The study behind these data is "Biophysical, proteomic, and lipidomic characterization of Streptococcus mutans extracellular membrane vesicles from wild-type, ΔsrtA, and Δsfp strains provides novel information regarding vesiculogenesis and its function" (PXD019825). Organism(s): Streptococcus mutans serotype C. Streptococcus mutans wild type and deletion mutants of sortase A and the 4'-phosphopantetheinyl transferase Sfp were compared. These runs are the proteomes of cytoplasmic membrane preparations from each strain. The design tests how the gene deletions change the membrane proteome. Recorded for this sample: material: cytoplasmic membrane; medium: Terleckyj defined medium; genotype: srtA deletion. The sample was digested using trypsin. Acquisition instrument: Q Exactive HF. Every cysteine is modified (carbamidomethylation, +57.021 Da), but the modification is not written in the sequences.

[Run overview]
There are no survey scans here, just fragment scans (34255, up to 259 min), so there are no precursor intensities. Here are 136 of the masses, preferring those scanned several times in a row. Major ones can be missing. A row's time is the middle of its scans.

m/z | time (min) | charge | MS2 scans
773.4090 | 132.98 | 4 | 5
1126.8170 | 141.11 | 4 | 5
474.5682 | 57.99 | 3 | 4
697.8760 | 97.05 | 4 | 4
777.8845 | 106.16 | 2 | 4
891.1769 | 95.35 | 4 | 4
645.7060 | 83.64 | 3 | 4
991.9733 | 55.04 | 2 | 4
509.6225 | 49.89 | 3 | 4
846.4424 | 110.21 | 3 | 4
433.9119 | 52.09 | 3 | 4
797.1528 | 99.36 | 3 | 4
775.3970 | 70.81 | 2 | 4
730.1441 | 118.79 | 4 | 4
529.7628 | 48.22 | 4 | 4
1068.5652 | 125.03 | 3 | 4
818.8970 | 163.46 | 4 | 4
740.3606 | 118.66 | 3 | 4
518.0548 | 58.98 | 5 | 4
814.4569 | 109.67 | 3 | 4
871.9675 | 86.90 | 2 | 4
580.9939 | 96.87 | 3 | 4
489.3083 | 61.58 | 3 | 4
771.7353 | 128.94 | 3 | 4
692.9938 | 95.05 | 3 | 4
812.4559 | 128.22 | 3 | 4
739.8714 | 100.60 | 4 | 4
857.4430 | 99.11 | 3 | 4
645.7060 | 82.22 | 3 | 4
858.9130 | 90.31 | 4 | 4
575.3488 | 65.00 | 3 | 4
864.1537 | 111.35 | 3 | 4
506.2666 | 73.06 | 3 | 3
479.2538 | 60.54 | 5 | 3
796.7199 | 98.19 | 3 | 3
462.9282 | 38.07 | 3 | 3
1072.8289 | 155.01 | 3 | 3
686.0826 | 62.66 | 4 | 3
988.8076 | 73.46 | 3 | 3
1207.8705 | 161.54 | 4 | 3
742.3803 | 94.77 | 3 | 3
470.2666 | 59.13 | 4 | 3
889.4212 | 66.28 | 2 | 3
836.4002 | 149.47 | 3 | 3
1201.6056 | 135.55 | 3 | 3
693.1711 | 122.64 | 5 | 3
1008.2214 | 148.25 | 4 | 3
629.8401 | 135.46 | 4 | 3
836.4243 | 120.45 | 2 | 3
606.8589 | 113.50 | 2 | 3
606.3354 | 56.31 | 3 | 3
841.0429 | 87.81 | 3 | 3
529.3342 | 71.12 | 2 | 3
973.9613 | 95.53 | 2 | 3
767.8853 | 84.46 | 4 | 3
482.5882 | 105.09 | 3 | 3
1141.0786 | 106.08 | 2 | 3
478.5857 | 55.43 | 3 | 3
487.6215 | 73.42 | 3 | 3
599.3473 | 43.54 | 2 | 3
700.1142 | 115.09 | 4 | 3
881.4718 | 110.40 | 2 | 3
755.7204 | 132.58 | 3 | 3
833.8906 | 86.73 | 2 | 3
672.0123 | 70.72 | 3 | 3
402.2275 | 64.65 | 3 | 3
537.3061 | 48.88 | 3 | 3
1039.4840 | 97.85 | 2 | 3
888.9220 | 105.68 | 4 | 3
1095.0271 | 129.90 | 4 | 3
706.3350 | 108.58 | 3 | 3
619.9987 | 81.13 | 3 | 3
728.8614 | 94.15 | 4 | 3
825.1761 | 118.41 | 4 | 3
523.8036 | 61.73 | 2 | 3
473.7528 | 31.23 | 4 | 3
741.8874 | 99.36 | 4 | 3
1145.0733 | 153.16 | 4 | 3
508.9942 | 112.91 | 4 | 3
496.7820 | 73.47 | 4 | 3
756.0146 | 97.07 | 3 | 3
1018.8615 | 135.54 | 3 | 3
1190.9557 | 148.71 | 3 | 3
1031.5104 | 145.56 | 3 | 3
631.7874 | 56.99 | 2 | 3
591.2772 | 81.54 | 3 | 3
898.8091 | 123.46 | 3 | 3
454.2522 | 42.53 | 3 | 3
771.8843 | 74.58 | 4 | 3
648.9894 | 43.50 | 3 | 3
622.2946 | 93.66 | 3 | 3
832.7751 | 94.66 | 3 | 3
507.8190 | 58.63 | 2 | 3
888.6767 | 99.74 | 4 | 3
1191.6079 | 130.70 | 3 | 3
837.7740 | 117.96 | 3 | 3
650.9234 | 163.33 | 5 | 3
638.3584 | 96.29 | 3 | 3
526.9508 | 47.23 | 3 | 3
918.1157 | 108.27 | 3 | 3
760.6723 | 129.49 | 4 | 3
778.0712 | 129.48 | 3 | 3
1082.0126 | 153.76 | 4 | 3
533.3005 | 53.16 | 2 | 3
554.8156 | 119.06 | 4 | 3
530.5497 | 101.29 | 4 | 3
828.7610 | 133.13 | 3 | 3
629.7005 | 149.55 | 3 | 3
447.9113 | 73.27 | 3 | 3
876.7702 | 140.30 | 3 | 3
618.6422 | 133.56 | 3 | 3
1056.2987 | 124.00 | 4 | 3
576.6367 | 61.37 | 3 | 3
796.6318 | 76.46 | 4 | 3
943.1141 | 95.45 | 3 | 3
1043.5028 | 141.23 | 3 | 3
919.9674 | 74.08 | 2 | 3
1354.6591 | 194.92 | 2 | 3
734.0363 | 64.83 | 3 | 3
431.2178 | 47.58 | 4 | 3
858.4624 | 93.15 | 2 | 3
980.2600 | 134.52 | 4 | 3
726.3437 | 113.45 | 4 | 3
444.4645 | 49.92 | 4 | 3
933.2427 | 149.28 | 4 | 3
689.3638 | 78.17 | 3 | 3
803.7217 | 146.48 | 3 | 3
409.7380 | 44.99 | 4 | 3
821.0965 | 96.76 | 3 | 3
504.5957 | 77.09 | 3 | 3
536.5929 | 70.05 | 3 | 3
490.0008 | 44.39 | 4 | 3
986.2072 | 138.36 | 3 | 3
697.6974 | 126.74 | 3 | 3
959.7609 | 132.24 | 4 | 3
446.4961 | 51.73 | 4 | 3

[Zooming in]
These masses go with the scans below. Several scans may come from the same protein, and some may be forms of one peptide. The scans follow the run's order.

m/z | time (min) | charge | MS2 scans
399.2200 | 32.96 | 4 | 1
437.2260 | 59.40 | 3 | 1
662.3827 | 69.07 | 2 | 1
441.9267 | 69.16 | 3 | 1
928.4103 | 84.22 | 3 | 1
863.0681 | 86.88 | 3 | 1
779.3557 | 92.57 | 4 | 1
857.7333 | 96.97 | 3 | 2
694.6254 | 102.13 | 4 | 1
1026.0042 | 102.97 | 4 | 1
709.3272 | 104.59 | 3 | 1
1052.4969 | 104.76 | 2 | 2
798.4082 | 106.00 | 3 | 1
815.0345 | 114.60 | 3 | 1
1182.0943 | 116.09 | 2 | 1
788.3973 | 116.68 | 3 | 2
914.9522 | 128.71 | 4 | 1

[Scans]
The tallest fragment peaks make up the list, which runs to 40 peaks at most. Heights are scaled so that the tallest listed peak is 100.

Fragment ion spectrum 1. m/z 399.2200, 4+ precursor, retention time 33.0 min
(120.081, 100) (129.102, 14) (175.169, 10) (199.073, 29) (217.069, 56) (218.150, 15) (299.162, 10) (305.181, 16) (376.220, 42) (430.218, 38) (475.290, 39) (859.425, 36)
Assigned peaks: 218.150: y2, 305.181: y3, 376.220: y4, 475.290: y5, 859.425: b8, 430.218: b8(2+), 129.102: y1-H2O, 120.081: immonium F
Suggested sequence: KREGSSVDIFVASAK, fairly confident, 90%

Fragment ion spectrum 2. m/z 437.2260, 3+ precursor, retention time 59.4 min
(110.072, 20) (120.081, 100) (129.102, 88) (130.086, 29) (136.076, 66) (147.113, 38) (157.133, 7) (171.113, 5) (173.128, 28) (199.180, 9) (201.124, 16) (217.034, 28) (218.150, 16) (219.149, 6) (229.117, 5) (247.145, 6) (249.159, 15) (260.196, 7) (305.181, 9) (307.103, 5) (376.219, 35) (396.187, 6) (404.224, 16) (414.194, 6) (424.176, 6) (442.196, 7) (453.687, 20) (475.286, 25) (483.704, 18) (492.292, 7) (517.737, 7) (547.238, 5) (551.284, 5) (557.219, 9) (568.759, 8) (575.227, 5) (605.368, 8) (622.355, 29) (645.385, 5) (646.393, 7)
Compared with scan 1, the neutral mass is about 284.19 Da lighter. Recurring here: that scan's y2, y3, y4 and y5. Moved by the same mass: scan 1's b8 to 575.227 (b6 here).
Assigned peaks: 147.113: y1, 218.150: y2, 305.181: y3, 376.219: y4, 475.286: y5, 622.355: y6, 575.227: b6, 129.102: y1-H2O, 130.086: y1-NH3, 201.124: y2-NH3, 442.196: b5-H2O, 557.219: b6-H2O, 547.238: a6, 171.113: internal-VA, 219.149: internal-FV-CO, 229.117: internal-DI, 247.145: internal-FV, 120.081: immonium F
Suggested sequence: EGSSVDIFVASAK, confident, 99%

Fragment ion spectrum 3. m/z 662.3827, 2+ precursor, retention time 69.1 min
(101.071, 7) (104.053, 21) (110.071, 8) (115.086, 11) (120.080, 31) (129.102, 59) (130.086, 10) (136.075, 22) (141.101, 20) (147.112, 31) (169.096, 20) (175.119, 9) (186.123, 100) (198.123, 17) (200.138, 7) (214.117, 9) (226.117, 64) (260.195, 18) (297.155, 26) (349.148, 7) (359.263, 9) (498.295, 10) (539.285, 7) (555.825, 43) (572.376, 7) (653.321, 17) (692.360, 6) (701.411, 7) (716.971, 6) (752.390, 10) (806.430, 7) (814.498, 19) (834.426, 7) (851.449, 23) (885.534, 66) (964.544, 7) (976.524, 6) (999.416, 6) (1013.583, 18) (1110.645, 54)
Assigned peaks: 147.112: y1, 260.195: y2, 359.263: y3, 572.376: y5, 701.411: y6, 814.498: y7, 885.534: y8, 1013.583: y9, 1110.645: y10, 555.825: y10(2+), 214.117: b2, 752.390: b7, 129.102: y1-H2O, 130.086: y1-NH3, 498.295: y9-H2O(2+), 186.123: a2, 198.123: internal-PQ-CO, 226.117: internal-PQ, 297.155: internal-PQA, 653.321: internal-PQALEN, 101.071: immonium Q
Suggested sequence: NVPQALENVVIK, confident, 99%

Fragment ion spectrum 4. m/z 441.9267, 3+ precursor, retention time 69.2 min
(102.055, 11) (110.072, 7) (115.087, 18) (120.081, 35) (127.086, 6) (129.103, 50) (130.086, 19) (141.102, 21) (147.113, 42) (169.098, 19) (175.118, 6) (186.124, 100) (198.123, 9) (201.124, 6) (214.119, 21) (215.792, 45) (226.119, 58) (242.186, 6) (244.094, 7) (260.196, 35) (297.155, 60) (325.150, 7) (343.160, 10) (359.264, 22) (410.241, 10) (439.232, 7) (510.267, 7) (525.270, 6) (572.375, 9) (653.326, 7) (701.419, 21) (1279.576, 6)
The same neutral mass as scan 3, in a different charge state and at about the same time. The peaks in common include scan 3's b2, y1, y2, y3, y5 and y6.
Assigned peaks: 147.113: y1, 260.196: y2, 359.264: y3, 572.375: y5, 701.419: y6, 214.119: b2, 439.232: b4, 510.267: b5, 129.103: y1-H2O, 130.086: y1-NH3, 242.186: y2-H2O, 186.124: a2, 198.123: internal-PQ-CO, 226.119: internal-PQ, 244.094: internal-EN, 297.155: internal-PQA, 325.150: internal-ENV-H2O, 343.160: internal-ENV, 410.241: internal-PQAL, 653.326: internal-PQALEN, 102.055: immonium E
Suggested sequence: NVPQALENVVIK, confident, 99%

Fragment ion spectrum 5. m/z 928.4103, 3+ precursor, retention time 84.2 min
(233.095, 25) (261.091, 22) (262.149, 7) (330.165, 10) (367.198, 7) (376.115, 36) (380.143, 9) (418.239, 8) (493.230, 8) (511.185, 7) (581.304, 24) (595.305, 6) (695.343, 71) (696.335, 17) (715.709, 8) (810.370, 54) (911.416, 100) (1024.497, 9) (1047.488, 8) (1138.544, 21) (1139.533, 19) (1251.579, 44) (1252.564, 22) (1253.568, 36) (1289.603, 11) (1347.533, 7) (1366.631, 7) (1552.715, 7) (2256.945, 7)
Assigned peaks: 262.149: y2, 418.239: y4, 581.304: y5, 695.343: y6, 810.370: y7, 911.416: y8, 1024.497: y9, 1138.544: y10, 1253.568: y11, 1552.715: y14, 261.091: b2, 376.115: b3, 233.095: a2, 330.165: internal-LTN[+0.9840], 380.143: internal-DYT
Suggested sequence: MEDYTGQDYKDAIDNLTN[+0.9840]NYGVSR, leaning, 70%; alternatively MEDYTGQDYKDAIDNLTNN[+0.9840]YGVSR, doubtful, 25%
The site of the modification is ambiguous.

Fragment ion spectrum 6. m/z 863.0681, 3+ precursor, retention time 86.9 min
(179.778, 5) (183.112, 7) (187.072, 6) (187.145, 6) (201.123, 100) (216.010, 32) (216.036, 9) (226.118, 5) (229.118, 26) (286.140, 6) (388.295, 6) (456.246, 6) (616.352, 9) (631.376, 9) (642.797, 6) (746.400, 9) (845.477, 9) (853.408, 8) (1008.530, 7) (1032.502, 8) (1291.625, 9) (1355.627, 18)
Assigned peaks: 388.295: y3, 631.376: y6, 746.400: y7, 845.477: y8, 1008.530: y9, 1355.627: y12, 229.118: b2, 286.140: b3, 201.123: a2, 187.072: internal-GE
Suggested sequence: DIGEEDGQQFLAM[+15.9949]EYVDGADLKK, fairly confident, 90%

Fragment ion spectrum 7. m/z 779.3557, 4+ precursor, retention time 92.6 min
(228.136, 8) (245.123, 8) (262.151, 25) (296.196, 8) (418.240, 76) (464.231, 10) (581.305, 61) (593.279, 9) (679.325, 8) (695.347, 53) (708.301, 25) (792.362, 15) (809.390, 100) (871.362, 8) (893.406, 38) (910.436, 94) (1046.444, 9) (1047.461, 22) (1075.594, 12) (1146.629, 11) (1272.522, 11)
Assigned peaks: 262.151: y2, 418.240: y4, 581.305: y5, 695.347: y6, 809.390: y7, 910.436: y8, 464.231: b4, 593.279: b5, 708.301: b6, 871.362: b7, 1272.522: b11, 1046.444: b18(2+), 245.123: y2-NH3, 792.362: y7-NH3, 893.406: y8-NH3, 228.136: internal-NL
Suggested sequence: GFKMEDYTGQDYKDAIDNLTNNYGVSR, fairly confident, 90%

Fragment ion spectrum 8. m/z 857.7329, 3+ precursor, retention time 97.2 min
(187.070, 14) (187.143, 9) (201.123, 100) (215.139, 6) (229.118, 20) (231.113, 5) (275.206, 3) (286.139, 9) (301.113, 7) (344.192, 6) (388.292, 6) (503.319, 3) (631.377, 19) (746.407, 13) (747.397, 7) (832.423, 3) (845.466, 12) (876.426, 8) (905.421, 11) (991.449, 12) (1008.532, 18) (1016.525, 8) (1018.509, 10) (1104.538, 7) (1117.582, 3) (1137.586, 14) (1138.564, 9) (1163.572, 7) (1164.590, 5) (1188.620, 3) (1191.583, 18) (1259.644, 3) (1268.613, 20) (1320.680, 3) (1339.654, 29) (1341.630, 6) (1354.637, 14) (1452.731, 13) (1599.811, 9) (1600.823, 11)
Compared with scan 6, the neutral mass is about 16.01 Da lighter. The peaks in common include that scan's b2, b3, y3, y6, y7, y8 and y9.
Assigned peaks: 275.206: y2, 388.292: y3, 503.319: y4, 631.377: y6, 746.407: y7, 845.466: y8, 1008.532: y9, 1137.586: y10, 1268.613: y11, 1339.654: y12, 1452.731: y13, 1599.811: y14, 229.118: b2, 286.139: b3, 201.123: a2, 187.070: internal-GE, 301.113: internal-DGQ, 1600.823: y14 13C
Suggested sequence: DIGEEDGQQFLAMEYVDGADLKK, confident, 99%

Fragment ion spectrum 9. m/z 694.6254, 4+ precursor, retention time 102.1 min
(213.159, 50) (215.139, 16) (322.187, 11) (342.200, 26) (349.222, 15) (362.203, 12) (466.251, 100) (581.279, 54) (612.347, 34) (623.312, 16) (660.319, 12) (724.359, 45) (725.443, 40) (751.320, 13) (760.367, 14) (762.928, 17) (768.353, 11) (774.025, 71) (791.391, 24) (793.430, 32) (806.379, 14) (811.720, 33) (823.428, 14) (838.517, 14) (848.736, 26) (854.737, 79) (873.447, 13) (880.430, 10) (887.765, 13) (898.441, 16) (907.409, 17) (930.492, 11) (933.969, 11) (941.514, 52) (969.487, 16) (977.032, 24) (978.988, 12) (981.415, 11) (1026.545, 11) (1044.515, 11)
Assigned peaks: 362.203: y3, 623.312: y5, 724.359: y6, 823.428: y7, 933.969: y16(2+), 969.487: y17(2+), 612.347: b5, 838.517: b7, 762.928: b13(2+), 941.514: b16(2+), 977.032: b17(2+), 342.200: internal-DLL
Suggested sequence: LLRNDLLASFRPQIEDAVTNFSQK, fairly confident, 90%
Likely also present: ALHDNFSIKEGLMTTIHAYTGDQMVLDGPHR, charge 5, m/z 694.34; its peaks: 322.187: b3, 466.251: y4, 581.279: y5, 793.430: y7, 898.441: b8

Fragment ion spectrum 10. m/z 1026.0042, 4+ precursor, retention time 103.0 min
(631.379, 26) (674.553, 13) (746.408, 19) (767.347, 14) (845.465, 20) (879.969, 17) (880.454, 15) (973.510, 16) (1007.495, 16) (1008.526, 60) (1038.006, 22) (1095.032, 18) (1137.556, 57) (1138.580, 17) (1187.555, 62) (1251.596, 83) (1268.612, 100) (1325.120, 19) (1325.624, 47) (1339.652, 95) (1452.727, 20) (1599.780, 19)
Relative to scan 8, this peptide measures about 1529.81 Da heavier. Recurring here: that scan's y6, y7, y8, y9, y11, y12, y13 and y14.
Assigned peaks: 631.379: y6, 746.408: y7, 845.465: y8, 1008.526: y9, 1137.556: y10, 1268.612: y11, 1339.652: y12, 1452.727: y13, 1599.780: y14, 767.347: b7, 879.969: b16(2+), 1095.032: b20(2+), 1187.555: b22(2+), 1251.596: b23(2+), 1325.120: b24(2+), 1325.624: b24(2+) 13C
Suggested sequence: AMAELNHPNIVAIRDIGEEDGQQFLAMEYVDGADLKK, fairly confident, 90%

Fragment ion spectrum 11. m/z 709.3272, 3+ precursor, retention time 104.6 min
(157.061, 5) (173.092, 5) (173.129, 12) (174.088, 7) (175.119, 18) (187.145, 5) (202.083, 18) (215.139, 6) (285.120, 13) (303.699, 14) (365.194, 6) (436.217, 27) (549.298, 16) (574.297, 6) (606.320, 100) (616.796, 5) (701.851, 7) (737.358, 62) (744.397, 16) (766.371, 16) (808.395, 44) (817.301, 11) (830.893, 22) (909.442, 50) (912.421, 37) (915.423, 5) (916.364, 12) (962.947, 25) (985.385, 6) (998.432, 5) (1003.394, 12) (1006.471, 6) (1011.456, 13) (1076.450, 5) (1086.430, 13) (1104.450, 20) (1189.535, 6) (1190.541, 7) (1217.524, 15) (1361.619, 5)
Assigned peaks: 175.119: y1, 436.217: y4, 549.298: y5, 606.320: y6, 737.358: y7, 808.395: y8, 909.442: y9, 766.371: y15(2+), 830.893: y16(2+), 912.421: y17(2+), 962.947: y18(2+), 1006.471: y19(2+), 202.083: b2, 817.301: b7, 916.364: b8, 1003.394: b9, 1104.450: b10, 1217.524: b11, 285.120: b3-H2O, 985.385: b9-H2O, 1086.430: b10-H2O, 174.088: a2, 1076.450: a10, 1189.535: a11, 173.092: internal-TA, 187.145: internal-TL-CO, 215.139: internal-TL, 1190.541: a11 13C
Suggested sequence: NSTYEEAVSTLTAMGISSSR, carrying a sodium ion in place of a proton (+21.982 Da) at an undetermined site, fairly confident, 90%

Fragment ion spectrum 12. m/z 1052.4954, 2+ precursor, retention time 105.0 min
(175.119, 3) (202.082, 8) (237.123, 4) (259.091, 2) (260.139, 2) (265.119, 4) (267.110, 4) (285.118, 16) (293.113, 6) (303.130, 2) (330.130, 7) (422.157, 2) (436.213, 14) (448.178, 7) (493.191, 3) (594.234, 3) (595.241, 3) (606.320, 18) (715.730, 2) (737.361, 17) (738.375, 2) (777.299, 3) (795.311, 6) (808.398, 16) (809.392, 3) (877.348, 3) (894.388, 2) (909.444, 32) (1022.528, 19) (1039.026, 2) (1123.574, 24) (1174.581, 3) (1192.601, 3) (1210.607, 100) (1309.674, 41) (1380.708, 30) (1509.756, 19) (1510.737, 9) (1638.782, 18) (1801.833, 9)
Compared with scan 11, this peptide measures about 21.98 Da lighter. Shared peaks include that scan's b2, y1, y4, y6, y7, y8 and y9. Shifted by that mass: that scan's b7 to 795.311, b8 to 894.388.
Assigned peaks: 175.119: y1, 436.213: y4, 606.320: y6, 737.361: y7, 808.398: y8, 909.444: y9, 1022.528: y10, 1123.574: y11, 1210.607: y12, 1309.674: y13, 1380.708: y14, 1509.756: y15, 1638.782: y16, 202.082: b2, 303.130: b3, 595.241: b5, 795.311: b7, 894.388: b8, 1192.601: y12-H2O, 285.118: b3-H2O, 448.178: b4-H2O, 777.299: b7-H2O, 877.348: b8-NH3, 237.123: internal-TY-CO, 259.091: internal-EE, 265.119: internal-TY, 293.113: internal-YE, 330.130: internal-EEA, 422.157: internal-YEE, 493.191: internal-YEEA
Suggested sequence: NSTYEEAVSTLTAMGISSSR, confident, 99%

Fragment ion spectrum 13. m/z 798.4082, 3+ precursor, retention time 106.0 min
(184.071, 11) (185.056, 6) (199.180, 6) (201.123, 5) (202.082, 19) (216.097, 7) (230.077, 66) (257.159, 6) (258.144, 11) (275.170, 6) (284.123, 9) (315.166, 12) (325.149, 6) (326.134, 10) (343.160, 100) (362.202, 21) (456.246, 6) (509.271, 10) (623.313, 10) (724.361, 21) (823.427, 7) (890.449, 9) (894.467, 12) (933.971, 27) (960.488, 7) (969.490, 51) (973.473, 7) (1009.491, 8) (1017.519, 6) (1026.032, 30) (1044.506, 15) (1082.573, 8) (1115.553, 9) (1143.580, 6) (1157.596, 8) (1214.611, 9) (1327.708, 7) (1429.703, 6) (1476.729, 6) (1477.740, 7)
Relative to scan 9, the neutral mass is about 382.27 Da lighter. Recurring here: that scan's y3, y5, y6, y7, y16(2+) and y17(2+). Moved by the same mass: that scan's b5 to 230.077 (b2 here), b7 to 456.246 (b4 here).
Assigned peaks: 275.170: y2, 362.202: y3, 509.271: y4, 623.313: y5, 724.361: y6, 823.427: y7, 894.467: y8, 1009.491: y9, 1476.729: y13, 890.449: y15(2+), 933.971: y16(2+), 969.490: y17(2+), 1026.032: y18(2+), 1082.573: y19(2+), 230.077: b2, 343.160: b3, 456.246: b4, 257.159: y2-H2O, 258.144: y2-NH3, 960.488: y17-H2O(2+), 1017.519: y18-NH3(2+), 325.149: b3-H2O, 326.134: b3-NH3, 202.082: a2, 315.166: a3, 201.123: internal-VT, 216.097: internal-TN, 1477.740: y13 13C
Suggested sequence: NDLLASFRPQIEDAVTNFSQK, confident, 99%

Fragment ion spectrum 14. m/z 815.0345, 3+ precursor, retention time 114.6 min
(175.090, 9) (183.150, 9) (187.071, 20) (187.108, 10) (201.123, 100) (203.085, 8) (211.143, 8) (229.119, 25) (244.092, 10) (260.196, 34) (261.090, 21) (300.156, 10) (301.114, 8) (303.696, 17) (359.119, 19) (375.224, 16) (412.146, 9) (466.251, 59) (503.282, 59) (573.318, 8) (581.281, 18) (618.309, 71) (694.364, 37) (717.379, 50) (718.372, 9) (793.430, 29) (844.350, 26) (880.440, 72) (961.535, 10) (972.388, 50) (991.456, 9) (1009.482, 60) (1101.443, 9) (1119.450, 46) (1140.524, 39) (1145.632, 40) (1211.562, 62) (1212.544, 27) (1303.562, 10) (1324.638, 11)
Relative to scan 8, the neutral mass is about 128.10 Da lighter. Shared peaks include that scan's b2. Shifted by that mass: scan 8's y3 to 260.196 (y2 here), y4 to 375.224 (y3 here), y6 to 503.282 (y5 here), y7 to 618.309 (y6 here), y8 to 717.379 (y7 here).
Assigned peaks: 260.196: y2, 375.224: y3, 503.282: y5, 618.309: y6, 717.379: y7, 880.440: y8, 1009.482: y9, 1140.524: y10, 1211.562: y11, 1324.638: y12, 229.119: b2, 972.388: b9, 1119.450: b10, 1101.443: b10-H2O, 201.123: a2, 175.090: internal-AM-CO, 203.085: internal-AM, 244.092: internal-DGA, 261.090: internal-ME, 301.114: internal-DGQ, 359.119: internal-DGAD
Suggested sequence: DIGEEDGQQFLAMEYVDGADLK, confident, 99%
Likely also present: EGLMTTIHAYTGDQMVLDGPHR, charge 3, m/z 814.72; its peaks: 187.071: b2, 300.156: b3, 466.251: y4, 581.281: y5, 694.364: y6, 793.430: y7

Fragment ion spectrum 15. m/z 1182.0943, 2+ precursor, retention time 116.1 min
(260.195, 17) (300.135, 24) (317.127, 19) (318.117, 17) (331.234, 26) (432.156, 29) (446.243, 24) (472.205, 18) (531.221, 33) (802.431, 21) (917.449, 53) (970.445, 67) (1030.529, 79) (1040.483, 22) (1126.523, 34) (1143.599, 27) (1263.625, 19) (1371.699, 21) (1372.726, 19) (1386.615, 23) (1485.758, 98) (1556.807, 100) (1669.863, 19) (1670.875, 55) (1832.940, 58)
Assigned peaks: 260.195: y2, 331.234: y3, 802.431: y7, 917.449: y8, 1030.529: y9, 1143.599: y10, 1485.758: y13, 1556.807: y14, 1669.863: y15, 1832.940: y16, 317.127: b4, 432.156: b5, 531.221: b6
Suggested sequence: GGMADVYLANDLILDNEEVAIK, fairly confident, 90%

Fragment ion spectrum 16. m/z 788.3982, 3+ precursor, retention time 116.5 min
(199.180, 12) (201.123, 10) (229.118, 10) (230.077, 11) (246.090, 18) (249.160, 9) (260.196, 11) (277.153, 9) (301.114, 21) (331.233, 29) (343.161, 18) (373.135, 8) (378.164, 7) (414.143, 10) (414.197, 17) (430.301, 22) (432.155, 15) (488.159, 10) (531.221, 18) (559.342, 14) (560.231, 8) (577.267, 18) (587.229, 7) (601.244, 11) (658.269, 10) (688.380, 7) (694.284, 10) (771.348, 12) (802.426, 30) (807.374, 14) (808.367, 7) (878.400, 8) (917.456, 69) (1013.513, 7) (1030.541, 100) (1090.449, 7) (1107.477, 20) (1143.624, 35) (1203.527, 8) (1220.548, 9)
Same neutral mass as scan 15, at another charge and at about the same time. Recurring here: scan 15's b5, b6, y2, y3, y7, y8, y9 and y10.
Assigned peaks: 260.196: y2, 331.233: y3, 430.301: y4, 559.342: y5, 688.380: y6, 802.426: y7, 917.456: y8, 1030.541: y9, 1143.624: y10, 246.090: b3, 432.155: b5, 531.221: b6, 694.284: b7, 807.374: b8, 878.400: b9, 1107.477: b11, 1220.548: b12, 1013.513: y9-NH3, 414.143: b5-H2O, 1090.449: b11-NH3, 1203.527: b12-NH3, 201.123: internal-DL-CO, 229.118: internal-DL, 230.077: internal-ND, 249.160: internal-YL-CO, 277.153: internal-YL, 301.114: internal-AND, 343.161: internal-NDL, 373.135: internal-NEE, 378.164: internal-DVY, 414.197: internal-LAND, 488.159: internal-DNEE
Suggested sequence: GGMADVYLANDLILDNEEVAIK, confident, 99%

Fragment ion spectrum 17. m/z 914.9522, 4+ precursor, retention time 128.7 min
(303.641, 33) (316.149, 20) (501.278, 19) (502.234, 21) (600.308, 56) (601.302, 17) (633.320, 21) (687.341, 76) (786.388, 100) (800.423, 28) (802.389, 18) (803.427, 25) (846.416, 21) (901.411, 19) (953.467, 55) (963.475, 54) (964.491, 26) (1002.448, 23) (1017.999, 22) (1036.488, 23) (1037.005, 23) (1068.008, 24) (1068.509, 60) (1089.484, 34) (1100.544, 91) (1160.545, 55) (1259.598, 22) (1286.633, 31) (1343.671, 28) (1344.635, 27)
Assigned peaks: 600.308: y5, 687.341: y6, 800.423: y7, 963.475: y8, 1100.544: y9, 1286.633: y11, 1343.671: y12, 802.389: y14(2+), 953.467: y17(2+), 1068.008: y19(2+), 316.149: b3, 633.320: b6, 803.427: b8, 502.234: b5-H2O, 1068.509: y19(2+) 13C
Suggested sequence: VTDFGIAVAFAETSLTQTNSM[+15.9949]LGSVHYLSPEQAR, fairly confident, 90%
Likely also present: NMITGAAQMDGAILVVASTDGPMPQTR, charge 3, m/z 915.78; its peaks: 501.278: y4, 786.388: y7, 901.411: y8, 1259.598: y12

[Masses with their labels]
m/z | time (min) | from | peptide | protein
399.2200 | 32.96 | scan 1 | KREGSSVDIFVASAK | pknB
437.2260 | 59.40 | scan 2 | EGSSVDIFVASAK | pknB
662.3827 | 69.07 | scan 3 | NVPQALENVVIK | pknB
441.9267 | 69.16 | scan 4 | NVPQALENVVIK | pknB
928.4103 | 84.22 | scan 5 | MEDYTGQDYKDAIDNLTN[+0.9840]NYGVSR (site uncertain) | pknB
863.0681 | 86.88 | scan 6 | DIGEEDGQQFLAM[+15.9949]EYVDGADLKK | pknB
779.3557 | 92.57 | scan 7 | GFKMEDYTGQDYKDAIDNLTNNYGVSR | pknB
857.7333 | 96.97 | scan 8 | DIGEEDGQQFLAMEYVDGADLKK | pknB
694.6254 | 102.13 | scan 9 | LLRNDLLASFRPQIEDAVTNFSQK | AI-2E family transporter (A0AAX1K3M8)
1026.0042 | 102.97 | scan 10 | AMAELNHPNIVAIRDIGEEDGQQFLAMEYVDGADLKK | pknB
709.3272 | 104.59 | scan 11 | NSTYEEAVSTLTAMGISSSR plus a sodium ion in place of a proton (+21.982 Da), site not determined | pknB
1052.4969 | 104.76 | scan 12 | NSTYEEAVSTLTAMGISSSR | pknB
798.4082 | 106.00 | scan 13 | NDLLASFRPQIEDAVTNFSQK | AI-2E family transporter (A0AAX1K3M8)
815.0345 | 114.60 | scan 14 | DIGEEDGQQFLAMEYVDGADLK | pknB
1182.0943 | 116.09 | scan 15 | GGMADVYLANDLILDNEEVAIK | pknB
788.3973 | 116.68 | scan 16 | GGMADVYLANDLILDNEEVAIK | pknB
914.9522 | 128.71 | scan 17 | VTDFGIAVAFAETSLTQTNSM[+15.9949]LGSVHYLSPEQAR | pknB

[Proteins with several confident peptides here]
- Scans 1, 2, 3, 4, 5, 6, 7, 8, 10, 11, 12, 14, 15, 16 and 17: 11 peptides of Serine/threonine-protein kinase StkP (pknB, A0AAX1K050). These scans cover residues 21-42, 64-100, 152-185, 238-249, 421-462 and 513-532 of its 616 residues.
- Scans 9 and 13: 2 peptides of AI-2E family transporter (IGS65_001390, A0AAX1K3M8). These scans cover residues 135-158 of its 389 residues.